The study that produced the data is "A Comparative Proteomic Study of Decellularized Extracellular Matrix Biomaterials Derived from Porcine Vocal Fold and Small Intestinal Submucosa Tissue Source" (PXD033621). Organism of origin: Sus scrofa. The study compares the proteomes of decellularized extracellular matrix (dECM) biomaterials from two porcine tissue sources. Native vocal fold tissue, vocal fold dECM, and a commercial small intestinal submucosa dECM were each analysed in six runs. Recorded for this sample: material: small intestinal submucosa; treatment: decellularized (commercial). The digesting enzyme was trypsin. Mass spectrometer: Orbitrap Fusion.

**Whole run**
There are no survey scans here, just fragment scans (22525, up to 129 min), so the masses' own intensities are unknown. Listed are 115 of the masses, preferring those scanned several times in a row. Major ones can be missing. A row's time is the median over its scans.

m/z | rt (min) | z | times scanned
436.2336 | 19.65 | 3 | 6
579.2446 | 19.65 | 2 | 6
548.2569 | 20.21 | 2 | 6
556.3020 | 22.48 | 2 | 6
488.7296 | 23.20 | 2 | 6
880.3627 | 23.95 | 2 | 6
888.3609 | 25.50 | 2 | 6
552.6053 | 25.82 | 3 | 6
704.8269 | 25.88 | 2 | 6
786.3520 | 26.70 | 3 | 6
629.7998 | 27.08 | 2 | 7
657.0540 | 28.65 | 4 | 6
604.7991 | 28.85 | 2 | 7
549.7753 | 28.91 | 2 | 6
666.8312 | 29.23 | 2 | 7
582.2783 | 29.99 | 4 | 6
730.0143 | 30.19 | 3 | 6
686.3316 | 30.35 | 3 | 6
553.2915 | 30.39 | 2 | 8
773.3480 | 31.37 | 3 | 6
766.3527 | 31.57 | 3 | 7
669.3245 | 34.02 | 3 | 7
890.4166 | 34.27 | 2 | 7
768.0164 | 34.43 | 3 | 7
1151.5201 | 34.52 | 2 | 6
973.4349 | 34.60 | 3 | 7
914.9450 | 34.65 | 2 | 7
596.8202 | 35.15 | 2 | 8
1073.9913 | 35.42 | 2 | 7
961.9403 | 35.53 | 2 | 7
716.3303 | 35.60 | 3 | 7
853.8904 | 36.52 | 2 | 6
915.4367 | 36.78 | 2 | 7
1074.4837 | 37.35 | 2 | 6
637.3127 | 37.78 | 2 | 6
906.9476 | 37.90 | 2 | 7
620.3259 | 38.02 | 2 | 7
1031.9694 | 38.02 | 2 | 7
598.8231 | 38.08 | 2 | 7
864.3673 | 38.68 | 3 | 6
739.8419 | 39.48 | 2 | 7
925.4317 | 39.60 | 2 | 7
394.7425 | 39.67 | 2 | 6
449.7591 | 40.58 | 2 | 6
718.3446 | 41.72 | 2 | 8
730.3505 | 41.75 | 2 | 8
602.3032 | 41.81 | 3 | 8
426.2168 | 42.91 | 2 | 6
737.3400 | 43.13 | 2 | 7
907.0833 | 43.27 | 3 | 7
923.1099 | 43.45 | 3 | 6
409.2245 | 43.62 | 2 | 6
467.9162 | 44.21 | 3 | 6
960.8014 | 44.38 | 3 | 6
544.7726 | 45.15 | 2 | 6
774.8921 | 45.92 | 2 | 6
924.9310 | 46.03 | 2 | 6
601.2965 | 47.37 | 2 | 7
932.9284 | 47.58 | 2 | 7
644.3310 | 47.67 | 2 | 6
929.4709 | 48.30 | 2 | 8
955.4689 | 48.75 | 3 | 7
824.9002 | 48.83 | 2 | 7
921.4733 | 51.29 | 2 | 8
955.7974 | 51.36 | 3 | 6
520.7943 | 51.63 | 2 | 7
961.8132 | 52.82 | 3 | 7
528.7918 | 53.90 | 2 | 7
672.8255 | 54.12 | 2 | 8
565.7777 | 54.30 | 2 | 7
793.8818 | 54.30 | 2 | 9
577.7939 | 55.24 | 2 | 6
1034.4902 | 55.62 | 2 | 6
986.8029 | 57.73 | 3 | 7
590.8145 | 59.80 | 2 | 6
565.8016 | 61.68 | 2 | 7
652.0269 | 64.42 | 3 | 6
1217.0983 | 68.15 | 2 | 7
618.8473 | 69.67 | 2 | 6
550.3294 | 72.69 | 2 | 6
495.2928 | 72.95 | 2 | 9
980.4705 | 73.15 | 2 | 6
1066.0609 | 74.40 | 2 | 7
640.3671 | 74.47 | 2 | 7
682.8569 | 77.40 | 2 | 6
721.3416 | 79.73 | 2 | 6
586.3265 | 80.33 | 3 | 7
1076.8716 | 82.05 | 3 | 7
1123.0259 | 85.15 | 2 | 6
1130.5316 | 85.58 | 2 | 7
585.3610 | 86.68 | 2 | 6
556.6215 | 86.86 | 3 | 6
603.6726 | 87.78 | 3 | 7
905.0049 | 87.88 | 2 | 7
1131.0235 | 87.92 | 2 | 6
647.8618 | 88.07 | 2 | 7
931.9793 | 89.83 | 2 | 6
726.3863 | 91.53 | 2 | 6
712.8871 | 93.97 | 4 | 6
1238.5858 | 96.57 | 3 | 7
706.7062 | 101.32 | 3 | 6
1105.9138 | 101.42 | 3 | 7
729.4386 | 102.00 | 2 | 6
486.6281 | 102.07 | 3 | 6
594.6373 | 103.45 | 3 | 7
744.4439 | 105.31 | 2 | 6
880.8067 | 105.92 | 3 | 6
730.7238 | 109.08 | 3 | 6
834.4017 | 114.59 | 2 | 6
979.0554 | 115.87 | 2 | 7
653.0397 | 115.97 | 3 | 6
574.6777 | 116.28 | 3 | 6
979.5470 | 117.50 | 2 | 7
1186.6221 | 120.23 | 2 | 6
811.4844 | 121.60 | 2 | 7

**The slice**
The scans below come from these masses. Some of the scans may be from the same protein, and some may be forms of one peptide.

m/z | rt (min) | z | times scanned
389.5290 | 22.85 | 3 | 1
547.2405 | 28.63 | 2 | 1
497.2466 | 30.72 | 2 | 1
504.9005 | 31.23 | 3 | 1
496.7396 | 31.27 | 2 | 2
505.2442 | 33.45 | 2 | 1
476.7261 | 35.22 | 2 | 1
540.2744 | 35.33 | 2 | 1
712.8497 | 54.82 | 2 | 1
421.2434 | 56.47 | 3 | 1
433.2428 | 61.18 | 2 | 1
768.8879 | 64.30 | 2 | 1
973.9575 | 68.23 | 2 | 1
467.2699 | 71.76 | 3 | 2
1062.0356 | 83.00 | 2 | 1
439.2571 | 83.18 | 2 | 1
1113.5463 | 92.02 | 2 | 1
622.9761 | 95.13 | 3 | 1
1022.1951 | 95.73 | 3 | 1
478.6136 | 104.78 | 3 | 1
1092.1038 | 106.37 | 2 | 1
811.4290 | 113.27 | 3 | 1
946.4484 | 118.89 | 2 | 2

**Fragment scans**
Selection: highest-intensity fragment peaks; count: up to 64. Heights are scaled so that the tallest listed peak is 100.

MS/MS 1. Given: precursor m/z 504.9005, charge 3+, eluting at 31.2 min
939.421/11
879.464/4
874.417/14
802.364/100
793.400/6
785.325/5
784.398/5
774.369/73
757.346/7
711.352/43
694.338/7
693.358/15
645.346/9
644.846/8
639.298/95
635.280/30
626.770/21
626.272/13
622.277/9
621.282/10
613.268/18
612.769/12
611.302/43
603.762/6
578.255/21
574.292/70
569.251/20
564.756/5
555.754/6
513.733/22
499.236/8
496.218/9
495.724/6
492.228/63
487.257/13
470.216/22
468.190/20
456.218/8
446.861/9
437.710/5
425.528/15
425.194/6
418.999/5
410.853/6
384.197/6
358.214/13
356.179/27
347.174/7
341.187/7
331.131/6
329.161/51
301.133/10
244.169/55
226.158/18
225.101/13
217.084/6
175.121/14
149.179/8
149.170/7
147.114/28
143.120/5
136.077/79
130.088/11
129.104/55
Peak assignments: y1 +K (147.114) | y2 +P (244.169) | y3 +N (358.214) | y4 +E (487.257) | y5 +S (574.292) | y6 +H (711.352) | y6^2+ (356.179) | y7 +Y (874.417) | y7^2+ (437.710) | b3 +RGD (329.161) | b4 +Y (492.228) | b5 +F (639.298) | b6 +Y (802.364) | b7 +H (939.421) | b7^2+ (470.216) | b8^2+ +S (513.733) | b9^2+ +E (578.255) | b10^2+ +N (635.280) | y1-18 (129.104) | y1-17 (130.088) | y2-18 (226.158) | y3-17 (341.187) | y6-18^2+ (347.174) | b5-18 (621.282) | b5-17 (622.277) | b9-18^2+ (569.251) | b10-18^2+ (626.272) | b10-17^2+ (626.770) | a5 (611.302) | a6 (774.369) | p-17^3+ (499.236) | internal-SE (217.084) | internal-HS (225.101) | internal-YH (301.133) | internal-SEN (331.131) | internal-HSEN (468.190) | imm. Y (136.077)
Candidate: RGDYFYHSENPK
Certainty: very strong

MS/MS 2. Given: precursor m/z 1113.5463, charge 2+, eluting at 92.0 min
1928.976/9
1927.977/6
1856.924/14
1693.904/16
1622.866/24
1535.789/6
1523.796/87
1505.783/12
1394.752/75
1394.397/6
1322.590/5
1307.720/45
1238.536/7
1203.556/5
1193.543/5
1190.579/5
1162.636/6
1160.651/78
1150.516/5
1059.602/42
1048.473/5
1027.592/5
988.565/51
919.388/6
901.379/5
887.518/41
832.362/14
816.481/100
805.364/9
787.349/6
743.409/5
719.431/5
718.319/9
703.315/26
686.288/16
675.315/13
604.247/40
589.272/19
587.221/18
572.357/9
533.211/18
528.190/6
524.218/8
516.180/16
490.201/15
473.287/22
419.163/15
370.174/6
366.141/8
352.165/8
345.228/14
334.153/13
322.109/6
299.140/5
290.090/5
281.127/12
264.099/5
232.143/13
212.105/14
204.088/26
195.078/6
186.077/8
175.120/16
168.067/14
Peak assignments: y1 +R (175.120) | y2 +G (232.143) | y3 +I (345.228) | y4 +Q (473.287) | y5 +V (572.357) | y6 +F (719.431) | y7 +P (816.481) | y8 +A (887.518) | y9 +T (988.565) | y10 +A (1059.602) | y11 +T (1160.651) | y12 +F (1307.720) | y13 +S (1394.752) | y14 +E (1523.796) | y15 +V (1622.866) | y16 +A (1693.904) | y17 +M[Dioxidation] (1856.924) | y18 +A (1927.977) | b2 +NP (212.105) | b3 +S (299.140) | b4 +A (370.174) | b5 +M[Dioxidation] (533.211) | b6 +A (604.247) | b7 +V (703.315) | b8 +E (832.362) | b9 +S (919.388) | b12 +FTA (1238.536) | y14-18 (1505.783) | b2-17 (195.078) | b3-18 (281.127) | b4-18 (352.165) | b5-17 (516.180) | b6-17 (587.221) | b7-17 (686.288) | b9-18 (901.379) | a7 (675.315) | internal-SAM[Dioxidation] (322.109) | internal-PSAM[Dioxidation] (419.163) | internal-PSAM[Dioxidation]A (490.201) | internal-PSAM[Dioxidation]AV (589.272) | y18 isotope (1928.976)
Candidate: NPSAM[Dioxidation]AVESFTATAPFVQIGR
Certainty: strong

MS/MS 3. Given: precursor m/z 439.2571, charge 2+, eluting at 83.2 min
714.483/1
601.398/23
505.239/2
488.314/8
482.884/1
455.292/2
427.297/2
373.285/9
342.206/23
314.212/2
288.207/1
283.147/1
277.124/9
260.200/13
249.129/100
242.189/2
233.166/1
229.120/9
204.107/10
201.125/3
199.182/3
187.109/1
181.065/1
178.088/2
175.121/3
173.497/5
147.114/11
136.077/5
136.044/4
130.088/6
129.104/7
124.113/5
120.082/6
Peak assignments: y1 +K (147.114) | y2 +L (260.200) | y3 +L (373.285) | y4 +D (488.314) | y5 +L (601.398) | y6 +I (714.483) | b2 +M[Dioxidation]I (277.124) | b4 +LD (505.239) | y1-18 (129.104) | y1-17 (130.088) | y2-18 (242.189) | a1 (136.044) | a2 (249.129) | internal-LD-28 (201.125) | internal-LD (229.120) | internal-ILD (342.206) | internal-ILDL (455.292)
Candidate: M[Dioxidation]ILDLLK
Certainty: weak
Other contenders: M[Dioxidation]LLDILK (weak)

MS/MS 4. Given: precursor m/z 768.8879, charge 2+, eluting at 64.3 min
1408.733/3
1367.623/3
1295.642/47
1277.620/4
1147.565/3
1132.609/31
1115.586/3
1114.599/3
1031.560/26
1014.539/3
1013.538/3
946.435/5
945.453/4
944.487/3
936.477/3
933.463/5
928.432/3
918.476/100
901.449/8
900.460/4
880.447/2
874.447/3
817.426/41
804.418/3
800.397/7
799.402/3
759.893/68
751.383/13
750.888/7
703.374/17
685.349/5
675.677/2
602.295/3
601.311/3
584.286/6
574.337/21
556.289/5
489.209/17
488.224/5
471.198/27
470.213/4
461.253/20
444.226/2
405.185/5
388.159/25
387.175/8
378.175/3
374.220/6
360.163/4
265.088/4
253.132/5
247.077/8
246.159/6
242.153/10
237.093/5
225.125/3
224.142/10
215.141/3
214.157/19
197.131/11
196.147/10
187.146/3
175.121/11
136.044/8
Peak assignments: y1 +R (175.121) | y2 +A (246.159) | y3 +Q (374.220) | y4 +S (461.253) | y5 +L (574.337) | y7 +NE (817.426) | y8 +T (918.476) | y9 +L (1031.560) | y10 +T (1132.609) | y11 +M[Dioxidation] (1295.642) | y12 +L (1408.733) | b2 +QL (242.153) | b3 +M[Dioxidation] (405.185) | y4-17 (444.226) | y7-17 (800.397) | y8-18 (900.460) | y8-17 (901.449) | y9-17 (1014.539) | y10-18 (1114.599) | y10-17 (1115.586) | y11-18 (1277.620) | b2-18 (224.142) | b2-17 (225.125) | b3-18 (387.175) | b3-17 (388.159) | b4-18 (488.224) | b4-17 (489.209) | b5-18 (601.311) | b5-17 (602.295) | b8-18 (945.453) | b8-17 (946.435) | a2 (214.157) | p-18^2+ (759.893) | internal-TL-28 (187.146) | internal-TL-18 (197.131) | internal-TL (215.141) | internal-M[Dioxidation]T-28 (237.093) | internal-M[Dioxidation]T-18 (247.077) | internal-M[Dioxidation]T (265.088) | internal-LM[Dioxidation]T-18 (360.163) | internal-LM[Dioxidation]T (378.175)
Candidate: QLM[Dioxidation]TLTNELSQAR
Certainty: strong

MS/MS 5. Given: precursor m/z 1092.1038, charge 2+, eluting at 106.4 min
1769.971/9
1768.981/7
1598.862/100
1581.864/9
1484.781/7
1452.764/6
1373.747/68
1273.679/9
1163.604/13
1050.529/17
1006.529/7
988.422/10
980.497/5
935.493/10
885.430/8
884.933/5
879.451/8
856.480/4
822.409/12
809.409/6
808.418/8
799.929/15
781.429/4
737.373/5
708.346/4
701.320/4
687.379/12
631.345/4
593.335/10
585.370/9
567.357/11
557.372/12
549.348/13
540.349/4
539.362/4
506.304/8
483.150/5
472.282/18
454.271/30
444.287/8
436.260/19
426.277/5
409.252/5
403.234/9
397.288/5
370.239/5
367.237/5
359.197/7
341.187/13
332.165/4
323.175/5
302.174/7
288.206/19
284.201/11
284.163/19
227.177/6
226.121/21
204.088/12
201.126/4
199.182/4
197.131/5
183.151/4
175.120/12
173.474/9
Peak assignments: y3 +VYK (409.252) | y4 +P (506.304) | y5 +S (593.335) | y7 +ND (822.409) | y8 +L (935.493) | y9 +D (1050.529) | y10 +L (1163.604) | y12 +PL (1373.747) | y12^2+ (687.379) | y14 +PQ (1598.862) | y14^2+ (799.929) | y15^2+ +L (856.480) | y16 +G (1768.981) | b3 +STI (302.174) | b5 +LG (472.282) | b6 +L (585.370) | y13-17 (1484.781) | y14-17 (1581.864) | b3-18 (284.163) | b5-18 (454.271) | b6-18 (567.357) | a5 (444.287) | a6 (557.372) | internal-PV (197.131) | internal-IL-28 (199.182) | internal-PQ (226.121) | internal-IL (227.177) | internal-ILG (284.201) | internal-PQP (323.175) | internal-ILGL (397.288) | internal-LPQP (436.260) | internal-PQPLL (549.348) | y16 isotope (1769.971)
Candidate: STILGLPQPLLDLNDSPVYK
Certainty: very strong

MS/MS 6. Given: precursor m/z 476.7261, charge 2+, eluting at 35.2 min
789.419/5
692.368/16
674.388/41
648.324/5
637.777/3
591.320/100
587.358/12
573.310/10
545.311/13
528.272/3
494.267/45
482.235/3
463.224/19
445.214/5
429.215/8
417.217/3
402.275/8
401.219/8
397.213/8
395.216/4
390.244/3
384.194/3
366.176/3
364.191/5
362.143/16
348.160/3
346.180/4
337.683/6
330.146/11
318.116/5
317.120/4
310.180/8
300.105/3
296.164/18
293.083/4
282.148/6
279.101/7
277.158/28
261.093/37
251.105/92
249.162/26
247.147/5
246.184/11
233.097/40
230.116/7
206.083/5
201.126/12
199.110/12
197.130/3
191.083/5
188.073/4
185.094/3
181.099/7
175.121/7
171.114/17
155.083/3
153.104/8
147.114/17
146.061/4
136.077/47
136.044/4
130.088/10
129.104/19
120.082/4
Peak assignments: y1 +K (147.114) | y2 +Y (310.180) | y3 +S (397.213) | y4 +P (494.267) | y5 +P (591.320) | y5^2+ (296.164) | y6 +T (692.368) | y7 +P (789.419) | y7^2+ (395.216) | b2 +M[Dioxidation]P (261.093) | b3 +T (362.143) | y1-18 (129.104) | y1-17 (130.088) | y5-18 (573.310) | y6-18^2+ (337.683) | a1 (136.044) | a2 (233.097) | internal-PT-28 (171.114) | internal-PT-18 (181.099) | internal-PS (185.094) | internal-PT (199.110) | internal-SY (251.105) | internal-PPS (282.148) | internal-PSY (348.160) | internal-PPSY (445.214) | imm. Y (136.077)
Candidate: M[Dioxidation]PTPPSYK
Certainty: strong

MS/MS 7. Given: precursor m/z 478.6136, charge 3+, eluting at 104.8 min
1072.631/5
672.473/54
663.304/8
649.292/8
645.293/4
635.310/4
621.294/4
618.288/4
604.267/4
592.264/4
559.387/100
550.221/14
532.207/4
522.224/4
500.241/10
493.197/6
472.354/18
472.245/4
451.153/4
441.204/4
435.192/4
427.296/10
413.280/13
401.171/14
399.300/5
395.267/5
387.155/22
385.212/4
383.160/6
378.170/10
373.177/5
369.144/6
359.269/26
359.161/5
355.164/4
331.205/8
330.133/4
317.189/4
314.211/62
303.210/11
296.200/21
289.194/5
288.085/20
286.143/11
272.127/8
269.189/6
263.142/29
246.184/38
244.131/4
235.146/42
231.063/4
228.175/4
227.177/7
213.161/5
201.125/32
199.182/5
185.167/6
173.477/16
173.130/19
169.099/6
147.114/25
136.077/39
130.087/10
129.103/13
Peak assignments: y1 +K (147.114) | y2 +V (246.184) | y3 +L (359.269) | y4 +L (472.354) | y5 +S (559.387) | y6 +I (672.473) | y10 (1072.631) | b2 +VY (263.142) | b5 +VDD (592.264) | b6 +G (649.292) | y1-18 (129.103) | y1-17 (130.087) | y2-18 (228.175) | y8-17^2+ (413.280) | a2 (235.146) | a6 (621.294) | internal-IS-28 (173.130) | internal-LV-28 (185.167) | internal-LI-28 (199.182) | internal-IS (201.125) | internal-LV (213.161) | internal-LI (227.177) | internal-DD (231.063) | internal-DGL (286.143) | internal-DDG (288.085) | internal-LIS-18 (296.200) | internal-LIS (314.211) | internal-VDD (330.133) | internal-YVD (378.170) | internal-VDDG (387.155) | internal-DDGL (401.171) | internal-LISL (427.296) | internal-YVDD (493.197) | imm. Y (136.077)
Candidate: VYVDDGLISLLVK
Certainty: very strong

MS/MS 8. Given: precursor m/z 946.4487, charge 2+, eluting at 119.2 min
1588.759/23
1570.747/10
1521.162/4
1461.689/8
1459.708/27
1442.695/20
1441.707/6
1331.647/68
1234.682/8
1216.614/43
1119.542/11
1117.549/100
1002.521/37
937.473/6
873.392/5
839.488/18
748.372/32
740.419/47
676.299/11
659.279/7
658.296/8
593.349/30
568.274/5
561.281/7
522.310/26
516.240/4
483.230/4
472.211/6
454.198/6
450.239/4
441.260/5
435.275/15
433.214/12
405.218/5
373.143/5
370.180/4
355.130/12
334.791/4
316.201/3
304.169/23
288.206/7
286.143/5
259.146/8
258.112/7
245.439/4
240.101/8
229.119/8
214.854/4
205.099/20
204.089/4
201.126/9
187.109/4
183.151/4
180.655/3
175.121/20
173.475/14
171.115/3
Peak assignments: y1 +R (175.121) | y2 +I (288.206) | y3 +F (435.275) | y4 +S (522.310) | y5 +A (593.349) | y6 +F (740.419) | y7 +V (839.488) | y8 +M[Dioxidation] (1002.521) | y9 +D (1117.549) | y10 +V (1216.614) | y11 +D (1331.647) | y12 +Q (1459.708) | y13 +E (1588.759) | b2 +FG (205.099) | b3 +V (304.169) | b4 +E (433.214) | b6 +QD (676.299) | y12-18 (1441.707) | y13-18 (1570.747) | b6-18 (658.296) | b6-17 (659.279) | a4 (405.218) | internal-VE-28 (201.126) | internal-VE (229.119) | internal-EQ-18 (240.101) | internal-EQ (258.112) | internal-GVE (286.143) | internal-EQD-18 (355.130) | internal-EQD (373.143) | internal-VEQD (472.211)
Candidate: FGVEQDVDM[Dioxidation]VFASFIR
Certainty: strong

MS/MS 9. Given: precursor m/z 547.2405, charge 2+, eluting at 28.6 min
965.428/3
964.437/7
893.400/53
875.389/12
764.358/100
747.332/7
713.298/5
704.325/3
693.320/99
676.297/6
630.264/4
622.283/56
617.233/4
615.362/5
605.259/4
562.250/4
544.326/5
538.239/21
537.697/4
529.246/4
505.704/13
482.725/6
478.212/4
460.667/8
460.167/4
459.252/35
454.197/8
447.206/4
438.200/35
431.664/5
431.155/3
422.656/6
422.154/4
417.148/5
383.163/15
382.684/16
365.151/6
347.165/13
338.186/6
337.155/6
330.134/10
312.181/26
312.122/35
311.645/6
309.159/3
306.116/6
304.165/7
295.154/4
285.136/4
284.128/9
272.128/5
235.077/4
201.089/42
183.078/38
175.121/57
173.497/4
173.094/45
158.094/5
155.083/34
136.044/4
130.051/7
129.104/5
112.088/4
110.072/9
Peak assignments: y1 +R (175.121) | y2 +H (312.181) | y3 +F (459.252) | y4 +M[Dioxidation] (622.283) | y4^2+ (311.645) | y5 +A (693.320) | y5^2+ (347.165) | y6 +A (764.358) | y6^2+ (382.684) | y7 +E (893.400) | y7^2+ (447.206) | y8 +A (964.437) | y8^2+ (482.725) | b2 +EA (201.089) | b3 +E (330.134) | y1-17 (158.094) | y2-17 (295.154) | y4-17 (605.259) | y5-17 (676.297) | y6-17 (747.332) | y7-18 (875.389) | y7-18^2+ (438.200) | b2-18 (183.078) | b3-18 (312.122) | b4-18 (383.163) | b5-18 (454.197) | b6-18 (617.233) | a2 (173.094) | p-18^2+ (538.239) | internal-AM[Dioxidation] (235.077) | internal-AEA (272.128) | internal-FH (285.136) | internal-AAM[Dioxidation] (306.116) | imm. H (110.072) | imm. R-17 (112.088)
Candidate: EAEAAM[Dioxidation]FHR
Certainty: strong

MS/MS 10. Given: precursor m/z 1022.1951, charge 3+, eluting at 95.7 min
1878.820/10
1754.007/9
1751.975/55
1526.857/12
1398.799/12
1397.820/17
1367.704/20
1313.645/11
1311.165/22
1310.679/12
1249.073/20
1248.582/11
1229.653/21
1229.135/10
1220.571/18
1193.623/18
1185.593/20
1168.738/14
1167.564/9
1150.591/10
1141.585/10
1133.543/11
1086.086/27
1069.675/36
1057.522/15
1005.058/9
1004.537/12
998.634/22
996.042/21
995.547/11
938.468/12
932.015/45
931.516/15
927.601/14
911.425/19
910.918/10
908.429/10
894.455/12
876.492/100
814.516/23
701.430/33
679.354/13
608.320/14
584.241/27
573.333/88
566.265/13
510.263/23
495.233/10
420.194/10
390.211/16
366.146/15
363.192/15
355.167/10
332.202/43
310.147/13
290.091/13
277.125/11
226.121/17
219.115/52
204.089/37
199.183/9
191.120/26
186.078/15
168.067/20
Peak assignments: y3 +SEK (363.192) | y5 +PI (573.333) | y6 +K (701.430) | y7 +L (814.516) | y8 +L (927.601) | y9 +A (998.634) | y10 +A (1069.675) | y11 +V (1168.738) | y13 +ND (1397.820) | y14 +E (1526.857) | y16 +PQ (1751.975) | y16^2+ (876.492) | y18^2+ +QQ (1004.537) | y19^2+ +Y (1086.086) | y21^2+ +SQ (1193.623) | y22^2+ +A (1229.135) | y23^2+ +M[Dioxidation] (1310.679) | b2 +AF (219.115) | b3 +L (332.202) | b5 +LM[Dioxidation] (608.320) | b6 +A (679.354) | b8 +SQ (894.455) | b9 +Y (1057.522) | b10 +Q (1185.593) | b11 +Q (1313.645) | y17-18^2+ (931.516) | y17-17^2+ (932.015) | y18-18^2+ (995.547) | y18-17^2+ (996.042) | y20-17^2+ (1141.585) | b10-18 (1167.564) | a2 (191.120) | internal-QP (226.121) | internal-LM[Dioxidation] (277.125) | internal-PQE (355.167) | internal-LLM[Dioxidation] (390.211) | internal-QYQ (420.194) | internal-PQEND (584.241)
Candidate: AFLLM[Dioxidation]ASQYQQPQENDVAALLKPISEK
Certainty: strong

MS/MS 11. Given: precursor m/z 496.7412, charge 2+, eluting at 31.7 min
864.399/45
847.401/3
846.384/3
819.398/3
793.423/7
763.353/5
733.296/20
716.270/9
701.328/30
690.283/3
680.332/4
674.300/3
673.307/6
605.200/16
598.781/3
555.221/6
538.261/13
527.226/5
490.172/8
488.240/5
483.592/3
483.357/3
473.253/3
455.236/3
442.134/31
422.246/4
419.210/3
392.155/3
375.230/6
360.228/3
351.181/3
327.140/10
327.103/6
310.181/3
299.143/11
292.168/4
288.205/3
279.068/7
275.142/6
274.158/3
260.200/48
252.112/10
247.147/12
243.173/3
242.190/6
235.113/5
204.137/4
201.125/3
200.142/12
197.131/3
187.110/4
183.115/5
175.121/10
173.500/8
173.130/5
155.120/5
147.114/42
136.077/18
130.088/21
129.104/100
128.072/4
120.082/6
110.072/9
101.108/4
Peak assignments: y1 +K (147.114) | y2 +L (260.200) | y3 +D (375.230) | y4 +M[Dioxidation] (538.261) | y5 +Y (701.328) | y6 +Y (864.399) | b2 +KY (292.168) | b3 +Y (455.236) | b5 +M[Dioxidation]D (733.296) | b6 +L (846.384) | y1-18 (129.104) | y1-17 (130.088) | y2-18 (242.190) | y2-17 (243.173) | b2-18 (274.158) | b2-17 (275.142) | b5-17 (716.270) | a1 (101.108) | p-17^2+ (488.240) | internal-M[Dioxidation]DL (392.155) | internal-YM[Dioxidation]D (442.134) | internal-YYM[Dioxidation] (490.172) | internal-YM[Dioxidation]DL (555.221) | internal-YYM[Dioxidation]D (605.200) | imm. Y (136.077)
Candidate: KYYM[Dioxidation]DLK
Certainty: strong

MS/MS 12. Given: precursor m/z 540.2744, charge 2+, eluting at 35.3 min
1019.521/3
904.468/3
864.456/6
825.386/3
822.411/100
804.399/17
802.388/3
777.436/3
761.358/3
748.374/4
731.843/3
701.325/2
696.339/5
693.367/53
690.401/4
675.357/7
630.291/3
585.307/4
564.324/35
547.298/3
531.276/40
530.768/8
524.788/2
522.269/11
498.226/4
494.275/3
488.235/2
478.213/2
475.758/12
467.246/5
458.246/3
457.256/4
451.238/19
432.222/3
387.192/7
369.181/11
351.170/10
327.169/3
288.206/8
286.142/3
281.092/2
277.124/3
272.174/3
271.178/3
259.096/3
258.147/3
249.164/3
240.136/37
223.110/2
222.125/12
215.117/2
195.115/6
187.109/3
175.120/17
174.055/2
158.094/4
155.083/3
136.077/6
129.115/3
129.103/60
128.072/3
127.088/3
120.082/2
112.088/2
Peak assignments: y1 +R (175.120) | y2 +L (288.206) | y3 +M[Dioxidation] (451.238) | y4 +L (564.324) | y5 +E (693.367) | y6 +E (822.411) | y7^2+ +K (475.758) | b2 +EK (258.147) | b3 +E (387.192) | y1-17 (158.094) | y2-17 (271.178) | y4-17 (547.298) | y5-18 (675.357) | y6-18 (804.399) | y7-17^2+ (467.246) | b2-18 (240.136) | b3-18 (369.181) | b4-18 (498.226) | p-18^2+ (531.276) | internal-EE (259.096) | internal-LM[Dioxidation] (277.124) | imm. R-17 (112.088) | imm. R (129.115)
Candidate: EKEELM[Dioxidation]LR
Certainty: strong

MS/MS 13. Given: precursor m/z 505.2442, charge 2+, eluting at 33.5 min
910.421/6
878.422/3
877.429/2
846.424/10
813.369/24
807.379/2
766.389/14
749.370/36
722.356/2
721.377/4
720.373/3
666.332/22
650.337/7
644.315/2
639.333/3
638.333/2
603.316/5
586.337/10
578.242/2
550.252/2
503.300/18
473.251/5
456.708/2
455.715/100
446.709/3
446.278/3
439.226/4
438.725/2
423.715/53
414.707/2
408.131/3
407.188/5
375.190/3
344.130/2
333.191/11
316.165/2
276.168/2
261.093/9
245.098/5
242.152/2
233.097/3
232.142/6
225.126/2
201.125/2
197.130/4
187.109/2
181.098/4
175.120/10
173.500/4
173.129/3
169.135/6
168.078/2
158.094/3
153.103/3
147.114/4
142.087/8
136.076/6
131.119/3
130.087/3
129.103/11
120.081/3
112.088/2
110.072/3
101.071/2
Peak assignments: y1 +R (175.120) | y2 +G (232.142) | y3 +T (333.191) | y4 +I (446.278) | y5 +G (503.300) | y6 +M[Oxidation] (650.337) | y7 +M[Dioxidation] (813.369) | y7^2+ (407.188) | y8 +P (910.421) | y8^2+ (455.715) | b2 +VP (197.130) | y1-17 (158.094) | y3-17 (316.165) | y6-64 (586.337) | y7-64 (749.370) | y7-64^2+ (375.190) | y8-64 (846.424) | y8-64^2+ (423.715) | y8-18^2+ (446.709) | a2 (169.135) | p-64^2+ (473.251) | internal-PM[Dioxidation]-28 (233.097) | internal-PM[Dioxidation] (261.093) | internal-PM[Dioxidation]M[Oxidation] (408.131) | internal-PM[Dioxidation]M[Oxidation]GI (578.242) | imm. R-17 (112.088)
Candidate: VPM[Dioxidation]M[Oxidation]GITGR
Certainty: strong

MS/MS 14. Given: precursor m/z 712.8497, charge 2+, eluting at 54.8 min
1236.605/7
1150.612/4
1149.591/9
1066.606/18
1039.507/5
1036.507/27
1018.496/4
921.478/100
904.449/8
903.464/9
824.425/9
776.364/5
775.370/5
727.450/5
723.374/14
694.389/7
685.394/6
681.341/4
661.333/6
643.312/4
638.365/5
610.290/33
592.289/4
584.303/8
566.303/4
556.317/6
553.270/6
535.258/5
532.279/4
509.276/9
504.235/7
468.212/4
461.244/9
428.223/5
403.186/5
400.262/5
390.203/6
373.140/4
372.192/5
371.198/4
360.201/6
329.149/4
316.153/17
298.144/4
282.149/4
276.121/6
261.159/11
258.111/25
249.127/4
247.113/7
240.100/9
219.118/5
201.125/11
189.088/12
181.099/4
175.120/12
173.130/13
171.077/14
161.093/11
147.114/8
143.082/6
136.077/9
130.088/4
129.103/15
Peak assignments: y1 +K (147.114) | y2 +N (261.159) | y3 +E (390.203) | y4 +Y (553.270) | y5 +G (610.290) | y6 +I (723.374) | y7 +T (824.425) | y8 +P (921.478) | y8^2+ (461.244) | y9 +D (1036.507) | y10 +L (1149.591) | b2 +TS (189.088) | b3 +S (276.121) | b5 +LD (504.235) | y1-18 (129.103) | y1-17 (130.088) | y3-18 (372.192) | y4-18 (535.258) | y8-18 (903.464) | y8-17 (904.449) | y9-18 (1018.496) | b2-18 (171.077) | b3-18 (258.111) | b4-18 (371.198) | a2 (161.093) | internal-SL-28 (173.130) | internal-SL (201.125) | internal-SLD-18 (298.144) | internal-SLD (316.153) | internal-SSLD (403.186) | internal-PTIGY (532.279) | imm. Y (136.077)
Candidate: TSSLDPTIGYENK
Certainty: very strong

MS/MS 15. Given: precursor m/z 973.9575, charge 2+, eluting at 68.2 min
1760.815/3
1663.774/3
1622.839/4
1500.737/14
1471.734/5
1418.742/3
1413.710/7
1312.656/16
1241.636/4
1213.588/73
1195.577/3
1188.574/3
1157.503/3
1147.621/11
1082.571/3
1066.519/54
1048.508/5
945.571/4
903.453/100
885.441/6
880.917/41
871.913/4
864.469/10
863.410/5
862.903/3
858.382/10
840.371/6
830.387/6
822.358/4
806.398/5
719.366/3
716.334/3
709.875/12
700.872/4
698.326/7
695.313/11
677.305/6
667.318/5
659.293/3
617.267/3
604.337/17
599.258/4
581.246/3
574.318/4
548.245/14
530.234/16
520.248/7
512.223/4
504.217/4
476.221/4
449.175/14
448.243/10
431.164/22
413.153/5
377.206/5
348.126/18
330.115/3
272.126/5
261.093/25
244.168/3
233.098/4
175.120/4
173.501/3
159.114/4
Peak assignments: y3 +TEK (377.206) | y4 +A (448.243) | y6 +GV (604.337) | y7 +D (719.366) | y8 +S (806.398) | y9 +P (903.453) | y10 +Y (1066.519) | y11 +F (1213.588) | y12 +V (1312.656) | y13 +T (1413.710) | y14 +S (1500.737) | y15 +M[Dioxidation] (1663.774) | y16 +P (1760.815) | y16^2+ (880.917) | y9-18 (885.441) | y10-18 (1048.508) | y11-18 (1195.577) | y16-18^2+ (871.913) | b6-18 (617.267) | b7-18 (716.334) | b8-18 (863.410) | a2 (159.114) | internal-PM[Dioxidation]-28 (233.098) | internal-PM[Dioxidation] (261.093) | internal-DGV (272.126) | internal-PM[Dioxidation]S-18 (330.115) | internal-PM[Dioxidation]S (348.126) | internal-PM[Dioxidation]ST (449.175) | internal-PM[Dioxidation]STV (548.245) | internal-PM[Dioxidation]STVF (695.313)
Candidate: SVPM[Dioxidation]STVFYPSDGVATEK
Certainty: strong

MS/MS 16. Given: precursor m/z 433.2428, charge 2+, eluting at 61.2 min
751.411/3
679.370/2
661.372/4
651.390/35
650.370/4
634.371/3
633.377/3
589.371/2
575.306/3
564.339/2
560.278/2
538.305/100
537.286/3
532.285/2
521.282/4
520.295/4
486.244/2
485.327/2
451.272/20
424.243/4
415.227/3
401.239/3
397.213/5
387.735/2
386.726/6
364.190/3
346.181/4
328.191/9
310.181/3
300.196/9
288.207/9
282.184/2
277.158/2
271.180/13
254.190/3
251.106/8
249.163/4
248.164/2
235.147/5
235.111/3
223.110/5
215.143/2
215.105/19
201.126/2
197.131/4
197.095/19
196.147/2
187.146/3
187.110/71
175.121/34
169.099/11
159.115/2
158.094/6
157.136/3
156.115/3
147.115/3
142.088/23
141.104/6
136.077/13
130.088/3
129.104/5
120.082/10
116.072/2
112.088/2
Peak assignments: y1 +R (175.121) | y2 +L (288.207) | y3 +Y (451.272) | y4 +S (538.305) | b1 +[Formyl]-L (142.088) | b3 +SV (328.191) | b4 +S (415.227) | y1-17 (158.094) | y2-17 (271.180) | y4-18 (520.295) | y4-17 (521.282) | b3-18 (310.181) | b4-18 (397.213) | b5-18 (560.278) | a2 (201.126) | a3 (300.196) | p-18^2+ (424.243) | internal-SV-28 (159.115) | internal-SV-18 (169.099) | internal-SV (187.110) | internal-SY-28 (223.110) | internal-YL-28 (249.163) | internal-SY (251.106) | internal-YL (277.158) | internal-SYL-18 (346.181) | internal-SYL (364.190) | imm. R-17 (112.088) | imm. Y (136.077)
Candidate: [Formyl]-LSVSYLR
Certainty: strong

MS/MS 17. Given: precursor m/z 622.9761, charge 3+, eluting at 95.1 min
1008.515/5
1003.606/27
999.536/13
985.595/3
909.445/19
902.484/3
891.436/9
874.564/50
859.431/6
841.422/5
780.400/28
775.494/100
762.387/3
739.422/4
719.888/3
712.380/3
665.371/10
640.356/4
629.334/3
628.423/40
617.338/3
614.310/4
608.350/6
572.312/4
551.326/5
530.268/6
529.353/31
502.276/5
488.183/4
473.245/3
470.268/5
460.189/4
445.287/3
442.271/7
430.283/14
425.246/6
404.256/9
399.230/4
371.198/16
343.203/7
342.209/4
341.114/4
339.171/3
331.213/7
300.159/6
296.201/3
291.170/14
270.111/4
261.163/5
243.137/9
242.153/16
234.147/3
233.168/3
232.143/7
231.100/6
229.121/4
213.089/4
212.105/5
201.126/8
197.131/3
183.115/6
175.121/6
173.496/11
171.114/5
Peak assignments: y2 +SK (234.147) | y3 +G (291.170) | y4 +L (404.256) | y5 +F (551.326) | y6 +G (608.350) | y7 +G (665.371) | y8 +N[Deamidated] (780.400) | y9 +E (909.445) | y10 +V (1008.515) | b3 +GPD (270.111) | b5 +FL (530.268) | b6 +V (629.334) | b8 +TE (859.431) | y8-18 (762.387) | y9-18 (891.436) | b7-18 (712.380) | b8-18 (841.422) | a5 (502.276) | internal-PDFL (473.245) | internal-PDFLV (572.312)
Candidate: GPDFLVTEVEN[Deamidated]GGFLGSK
Certainty: very strong

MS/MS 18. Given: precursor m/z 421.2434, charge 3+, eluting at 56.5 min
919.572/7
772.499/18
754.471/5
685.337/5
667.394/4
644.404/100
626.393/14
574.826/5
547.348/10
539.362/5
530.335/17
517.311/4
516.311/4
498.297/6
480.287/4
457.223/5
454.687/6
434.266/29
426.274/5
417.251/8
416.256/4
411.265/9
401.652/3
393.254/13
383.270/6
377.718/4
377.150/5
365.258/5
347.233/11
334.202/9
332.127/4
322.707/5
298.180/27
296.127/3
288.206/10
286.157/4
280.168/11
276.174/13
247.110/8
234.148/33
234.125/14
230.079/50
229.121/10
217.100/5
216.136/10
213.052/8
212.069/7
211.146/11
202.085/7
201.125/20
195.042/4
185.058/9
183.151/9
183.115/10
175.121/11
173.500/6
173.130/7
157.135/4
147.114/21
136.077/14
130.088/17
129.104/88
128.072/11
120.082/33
Peak assignments: y1 +K (147.114) | y2 +S (234.148) | y3 +L (347.233) | y4 +S (434.266) | y5 +L (547.348) | y6 +P (644.404) | y6^2+ (322.707) | y7 +K (772.499) | y8 +F (919.572) | y9^2+ +N (517.311) | y10^2+ +D (574.826) | b2 +ID (229.121) | y1-18 (129.104) | y1-17 (130.088) | y2-18 (216.136) | y4-18 (416.256) | y6-18 (626.393) | a2 (201.125) | internal-PL-28 (183.151) | internal-DN-28 (202.085) | internal-PL (211.146) | internal-DN (230.079) | internal-FK (276.174) | internal-PLS-18 (280.168) | internal-PLS (298.180) | internal-DNF (377.150) | internal-PLSL (411.265) | internal-KPLS (426.274) | internal-PLSLS (498.297) | imm. F (120.082)
Candidate: IDNFKPLSLSK
Certainty: very strong

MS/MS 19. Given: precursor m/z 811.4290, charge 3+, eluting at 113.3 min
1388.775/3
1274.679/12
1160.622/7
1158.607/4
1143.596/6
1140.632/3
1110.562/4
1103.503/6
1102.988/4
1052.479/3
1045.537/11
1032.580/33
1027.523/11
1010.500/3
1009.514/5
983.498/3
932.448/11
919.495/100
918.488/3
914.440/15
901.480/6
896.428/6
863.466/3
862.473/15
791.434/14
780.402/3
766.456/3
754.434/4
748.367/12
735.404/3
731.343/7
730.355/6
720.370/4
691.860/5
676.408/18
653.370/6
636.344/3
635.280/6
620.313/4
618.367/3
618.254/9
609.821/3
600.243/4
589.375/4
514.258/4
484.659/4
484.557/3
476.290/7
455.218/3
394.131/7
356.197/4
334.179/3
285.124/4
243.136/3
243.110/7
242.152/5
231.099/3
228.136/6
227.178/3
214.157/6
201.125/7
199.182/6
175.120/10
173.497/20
Peak assignments: y1 +R (175.120) | y4 +TSL (476.290) | y5 +L (589.375) | y6 +S (676.408) | y7 +D (791.434) | y8 +A (862.473) | y9 +G (919.495) | y10 +L (1032.580) | y11 +Q (1160.622) | y12 +N (1274.679) | b2 +QL (242.152) | b5 +TEM[Dioxidation] (635.280) | b6 +L (748.367) | b8 +PS (932.448) | b9 +I (1045.537) | b10 +L (1158.607) | y9-18 (901.480) | y11-17 (1143.596) | b4-17 (455.218) | b5-17 (618.254) | b6-18 (730.355) | b6-17 (731.343) | b8-18 (914.440) | b9-18 (1027.523) | a2 (214.157) | a6 (720.370) | internal-IL-28 (199.182) | internal-SI (201.125) | internal-IL (227.178) | internal-LN (228.136) | internal-TE (231.099) | internal-NQ (243.110) | internal-LNQ (356.197) | internal-TEM[Dioxidation] (394.131) | internal-PSILNQ (653.370)
Candidate: QLTEM[Dioxidation]LPSILNQLGADSLTSLR
Certainty: strong

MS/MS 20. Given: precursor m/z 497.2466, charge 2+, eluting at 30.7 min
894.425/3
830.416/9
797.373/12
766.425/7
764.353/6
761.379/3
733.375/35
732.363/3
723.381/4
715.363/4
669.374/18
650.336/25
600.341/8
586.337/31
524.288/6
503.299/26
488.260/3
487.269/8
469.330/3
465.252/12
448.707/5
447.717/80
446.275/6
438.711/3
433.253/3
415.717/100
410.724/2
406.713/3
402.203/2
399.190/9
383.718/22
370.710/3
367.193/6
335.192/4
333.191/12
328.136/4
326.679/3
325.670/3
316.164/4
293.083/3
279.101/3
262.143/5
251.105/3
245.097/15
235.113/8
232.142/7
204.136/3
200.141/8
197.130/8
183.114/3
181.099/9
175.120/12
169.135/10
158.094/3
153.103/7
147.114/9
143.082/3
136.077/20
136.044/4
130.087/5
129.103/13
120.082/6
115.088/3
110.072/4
Against scan 13, the neutral mass is about 16.00 Da lighter. Recurring here: that scan's b2, y1, y2, y3, y4, y5 and y6. Shifted by that mass, divided by the ion's charge: that scan's y7 to 797.373, y7^2+ to 399.190, y8 to 894.425, y8^2+ to 447.717.
Peak assignments: y1 +R (175.120) | y2 +G (232.142) | y3 +T (333.191) | y4 +I (446.275) | y5 +G (503.299) | y6 +M[Oxidation] (650.336) | y6^2+ (325.670) | y7 +M[Oxidation] (797.373) | y7^2+ (399.190) | y8 +P (894.425) | y8^2+ (447.717) | b2 +VP (197.130) | y1-17 (158.094) | y3-17 (316.164) | y6-64 (586.337) | y7-64 (733.375) | y7-64^2+ (367.193) | y8-64^2+ (415.717) | y8-18^2+ (438.711) | a2 (169.135) | p-64^2+ (465.252)
Candidate: VPM[Oxidation]M[Oxidation]GITGR
Certainty: very strong

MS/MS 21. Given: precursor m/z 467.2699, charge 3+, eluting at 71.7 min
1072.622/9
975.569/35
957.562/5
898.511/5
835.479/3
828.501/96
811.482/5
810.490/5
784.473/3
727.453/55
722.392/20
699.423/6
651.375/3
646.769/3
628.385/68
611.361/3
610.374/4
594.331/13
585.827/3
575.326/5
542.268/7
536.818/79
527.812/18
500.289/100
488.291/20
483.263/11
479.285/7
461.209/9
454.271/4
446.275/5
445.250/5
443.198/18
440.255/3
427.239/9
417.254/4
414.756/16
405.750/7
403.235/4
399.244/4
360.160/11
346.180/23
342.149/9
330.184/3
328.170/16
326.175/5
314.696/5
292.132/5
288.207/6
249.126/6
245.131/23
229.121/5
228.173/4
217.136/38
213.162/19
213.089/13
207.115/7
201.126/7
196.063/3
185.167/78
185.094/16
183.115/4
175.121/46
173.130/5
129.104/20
Peak assignments: y1 +R (175.121) | y3 +LD (403.235) | y4 +P (500.289) | y5 +K (628.385) | y5^2+ (314.696) | y6 +V (727.453) | y7 +T (828.501) | y7^2+ (414.756) | y8 +F (975.569) | y8^2+ (488.291) | y9 +P (1072.622) | y9^2+ (536.818) | y10^2+ +D (594.331) | b2 +VL (213.162) | y4-17 (483.263) | y5-18 (610.374) | y5-17 (611.361) | y7-18 (810.490) | y7-17 (811.482) | y7-18^2+ (405.750) | y8-18 (957.562) | y8-18^2+ (479.285) | y9-18^2+ (527.812) | a2 (185.167) | internal-TV-28 (173.130) | internal-TV-18 (183.115) | internal-DP-28 (185.094) | internal-TV (201.126) | internal-DP (213.089) | internal-PF-28 (217.136) | internal-VK (228.173) | internal-LD (229.121) | internal-PF (245.131) | internal-FT (249.126) | internal-LDP (326.175) | internal-PFT-18 (328.170) | internal-PFT (346.180) | internal-DPF (360.160) | internal-PFTV (445.250) | internal-KPLD (454.271) | internal-DPFT (461.209)
Candidate: VLDPFTVKPLDR
Certainty: very strong

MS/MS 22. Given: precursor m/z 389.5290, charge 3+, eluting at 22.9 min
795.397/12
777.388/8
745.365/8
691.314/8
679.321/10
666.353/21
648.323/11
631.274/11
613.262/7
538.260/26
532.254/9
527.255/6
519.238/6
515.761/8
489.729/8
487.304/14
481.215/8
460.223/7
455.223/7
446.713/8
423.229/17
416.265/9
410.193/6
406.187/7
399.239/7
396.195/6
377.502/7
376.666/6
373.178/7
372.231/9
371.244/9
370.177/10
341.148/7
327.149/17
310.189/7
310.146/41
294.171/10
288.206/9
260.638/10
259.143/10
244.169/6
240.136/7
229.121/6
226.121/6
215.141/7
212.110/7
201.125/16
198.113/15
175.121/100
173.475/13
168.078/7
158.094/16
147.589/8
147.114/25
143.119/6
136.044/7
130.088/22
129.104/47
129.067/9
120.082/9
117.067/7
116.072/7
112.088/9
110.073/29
Peak assignments: y1 +K (147.114) | y2 +M[Dioxidation] (310.146) | y3 +I (423.229) | y4 +D (538.260) | y5 +K (666.353) | y6 +E (795.397) | y7^2+ +N (455.223) | y9^2+ +GS (527.255) | y1-18 (129.104) | y1-17 (130.088) | y6-18 (777.388) | y7-17^2+ (446.713) | y8-18^2+ (489.729) | b3-18 (240.136) | a2 (143.119)
Candidate: LGSNEKDIM[Dioxidation]K
Certainty: strong

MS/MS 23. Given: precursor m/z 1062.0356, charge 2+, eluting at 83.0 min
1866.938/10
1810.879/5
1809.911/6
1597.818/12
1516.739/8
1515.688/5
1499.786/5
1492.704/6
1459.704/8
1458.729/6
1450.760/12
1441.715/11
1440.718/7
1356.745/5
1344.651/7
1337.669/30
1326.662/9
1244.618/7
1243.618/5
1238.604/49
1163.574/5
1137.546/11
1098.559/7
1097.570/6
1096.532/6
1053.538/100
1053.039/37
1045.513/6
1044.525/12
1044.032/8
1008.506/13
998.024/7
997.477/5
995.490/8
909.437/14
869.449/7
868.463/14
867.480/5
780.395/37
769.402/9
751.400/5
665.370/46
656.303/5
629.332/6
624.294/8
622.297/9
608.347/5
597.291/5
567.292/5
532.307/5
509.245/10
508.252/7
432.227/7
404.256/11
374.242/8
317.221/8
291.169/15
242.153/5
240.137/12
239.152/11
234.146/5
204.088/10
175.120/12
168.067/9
Compared with scan 17, this peptide measures about 256.15 Da heavier. Shared peaks include that scan's y2, y3, y4, y6, y7, y8, y9 and y10.
Peak assignments: y2 +SK (234.146) | y3 +G (291.169) | y4 +L (404.256) | y6 +GF (608.347) | y7 +G (665.370) | y8 +N[Deamidated] (780.395) | y9 +E (909.437) | y10 +V (1008.506) | y11 +E (1137.546) | y12 +T (1238.604) | y13 +V (1337.669) | y14 +L (1450.760) | y15 +F (1597.818) | y17 +PD (1809.911) | y18 +G (1866.938) | y19^2+ +K (998.024) | b13 (1458.729) | b2-18 (239.152) | b2-17 (240.137) | b5-18 (508.252) | b5-17 (509.245) | b6-17 (656.303) | b7-17 (769.402) | b8-18 (867.480) | b8-17 (868.463) | b10-18 (1097.570) | b10-17 (1098.559) | b12-17 (1326.662) | b13-18 (1440.718) | b13-17 (1441.715) | p-18^2+ (1053.039) | p-17^2+ (1053.538)
Candidate: QKGPDFLVTEVEN[Deamidated]GGFLGSK
Certainty: very strong

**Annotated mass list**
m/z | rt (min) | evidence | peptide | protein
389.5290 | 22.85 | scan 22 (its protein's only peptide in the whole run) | LGSNEKDIM[Dioxidation]K | TINAGL1 (rests on one peptide)
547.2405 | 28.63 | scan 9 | EAEAAM[Dioxidation]FHR | PKM
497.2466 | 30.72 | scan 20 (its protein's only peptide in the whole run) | VPM[Oxidation]M[Oxidation]GITGR | Serpin domain-containing protein (A0A8D0PGG6) (rests on one peptide)
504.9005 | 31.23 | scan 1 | RGDYFYHSENPK | TMEM43
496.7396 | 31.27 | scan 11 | KYYM[Dioxidation]DLK | Purine rich element binding protein A (A0A8D1NXN7)
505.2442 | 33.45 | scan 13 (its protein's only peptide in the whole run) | VPM[Dioxidation]M[Oxidation]GITGR | Serpin domain-containing protein (A0A8D0PGG6) (rests on one peptide)
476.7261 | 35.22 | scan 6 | M[Dioxidation]PTPPSYK | TKT
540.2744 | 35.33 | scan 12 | EKEELM[Dioxidation]LR | Ezrin (A0A480UUL9)
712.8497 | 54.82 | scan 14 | TSSLDPTIGYENK | Galectin-3-binding protein (A0A8D0T0P5)
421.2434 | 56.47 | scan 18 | IDNFKPLSLSK | TMEM43
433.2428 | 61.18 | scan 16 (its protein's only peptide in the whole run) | [Formyl]-LSVSYLR | AHR (rests on one peptide)
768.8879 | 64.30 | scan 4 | QLM[Dioxidation]TLTNELSQAR | Ezrin (A0A480UUL9)
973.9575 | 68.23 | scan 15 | SVPM[Dioxidation]STVFYPSDGVATEK | TKT
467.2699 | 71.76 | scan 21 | VLDPFTVKPLDR | TKT
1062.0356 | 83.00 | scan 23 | QKGPDFLVTEVEN[Deamidated]GGFLGSK | PKM
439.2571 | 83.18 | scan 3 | M[Dioxidation]ILDLLK (I or L uncertain) | PDCD4
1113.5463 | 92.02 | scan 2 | NPSAM[Dioxidation]AVESFTATAPFVQIGR | TMEM43
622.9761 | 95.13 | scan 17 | GPDFLVTEVEN[Deamidated]GGFLGSK | PKM
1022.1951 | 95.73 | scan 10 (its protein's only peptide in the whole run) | AFLLM[Dioxidation]ASQYQQPQENDVAALLKPISEK | CAP2 (rests on one peptide)
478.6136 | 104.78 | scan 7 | VYVDDGLISLLVK | PKM
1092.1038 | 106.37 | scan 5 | STILGLPQPLLDLNDSPVYK | Exportin-5 (A0A8D1AZF2)
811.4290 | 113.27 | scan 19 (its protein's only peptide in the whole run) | QLTEM[Dioxidation]LPSILNQLGADSLTSLR | BTF3 (rests on one peptide)
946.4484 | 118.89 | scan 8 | FGVEQDVDM[Dioxidation]VFASFIR | PKM

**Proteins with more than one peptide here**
- Scans 1, 2 and 18: 3 peptides of Transmembrane protein 43 (TMEM43, A0A481D3P3). These scans cover residues 169-189, 200-210 and 221-232 of its 400 residues.
- Scans 4 and 12: 2 peptides of Ezrin (A0A480UUL9). These scans cover residues 343-350 and 529-541 of its 600 residues.
- Scans 6, 15 and 21: 3 peptides of Transketolase (TKT, A0A8D2BKD7). These scans cover residues 415-422, 551-568 and 643-654 of its 735 residues.
- Scans 7, 8, 9, 17 and 23: 5 peptides of Multifunctional fusion protein (PKM, A0A8D0Y5R0). These scans cover residues 780-812, 837-852 and 990-998 of its 1137 residues.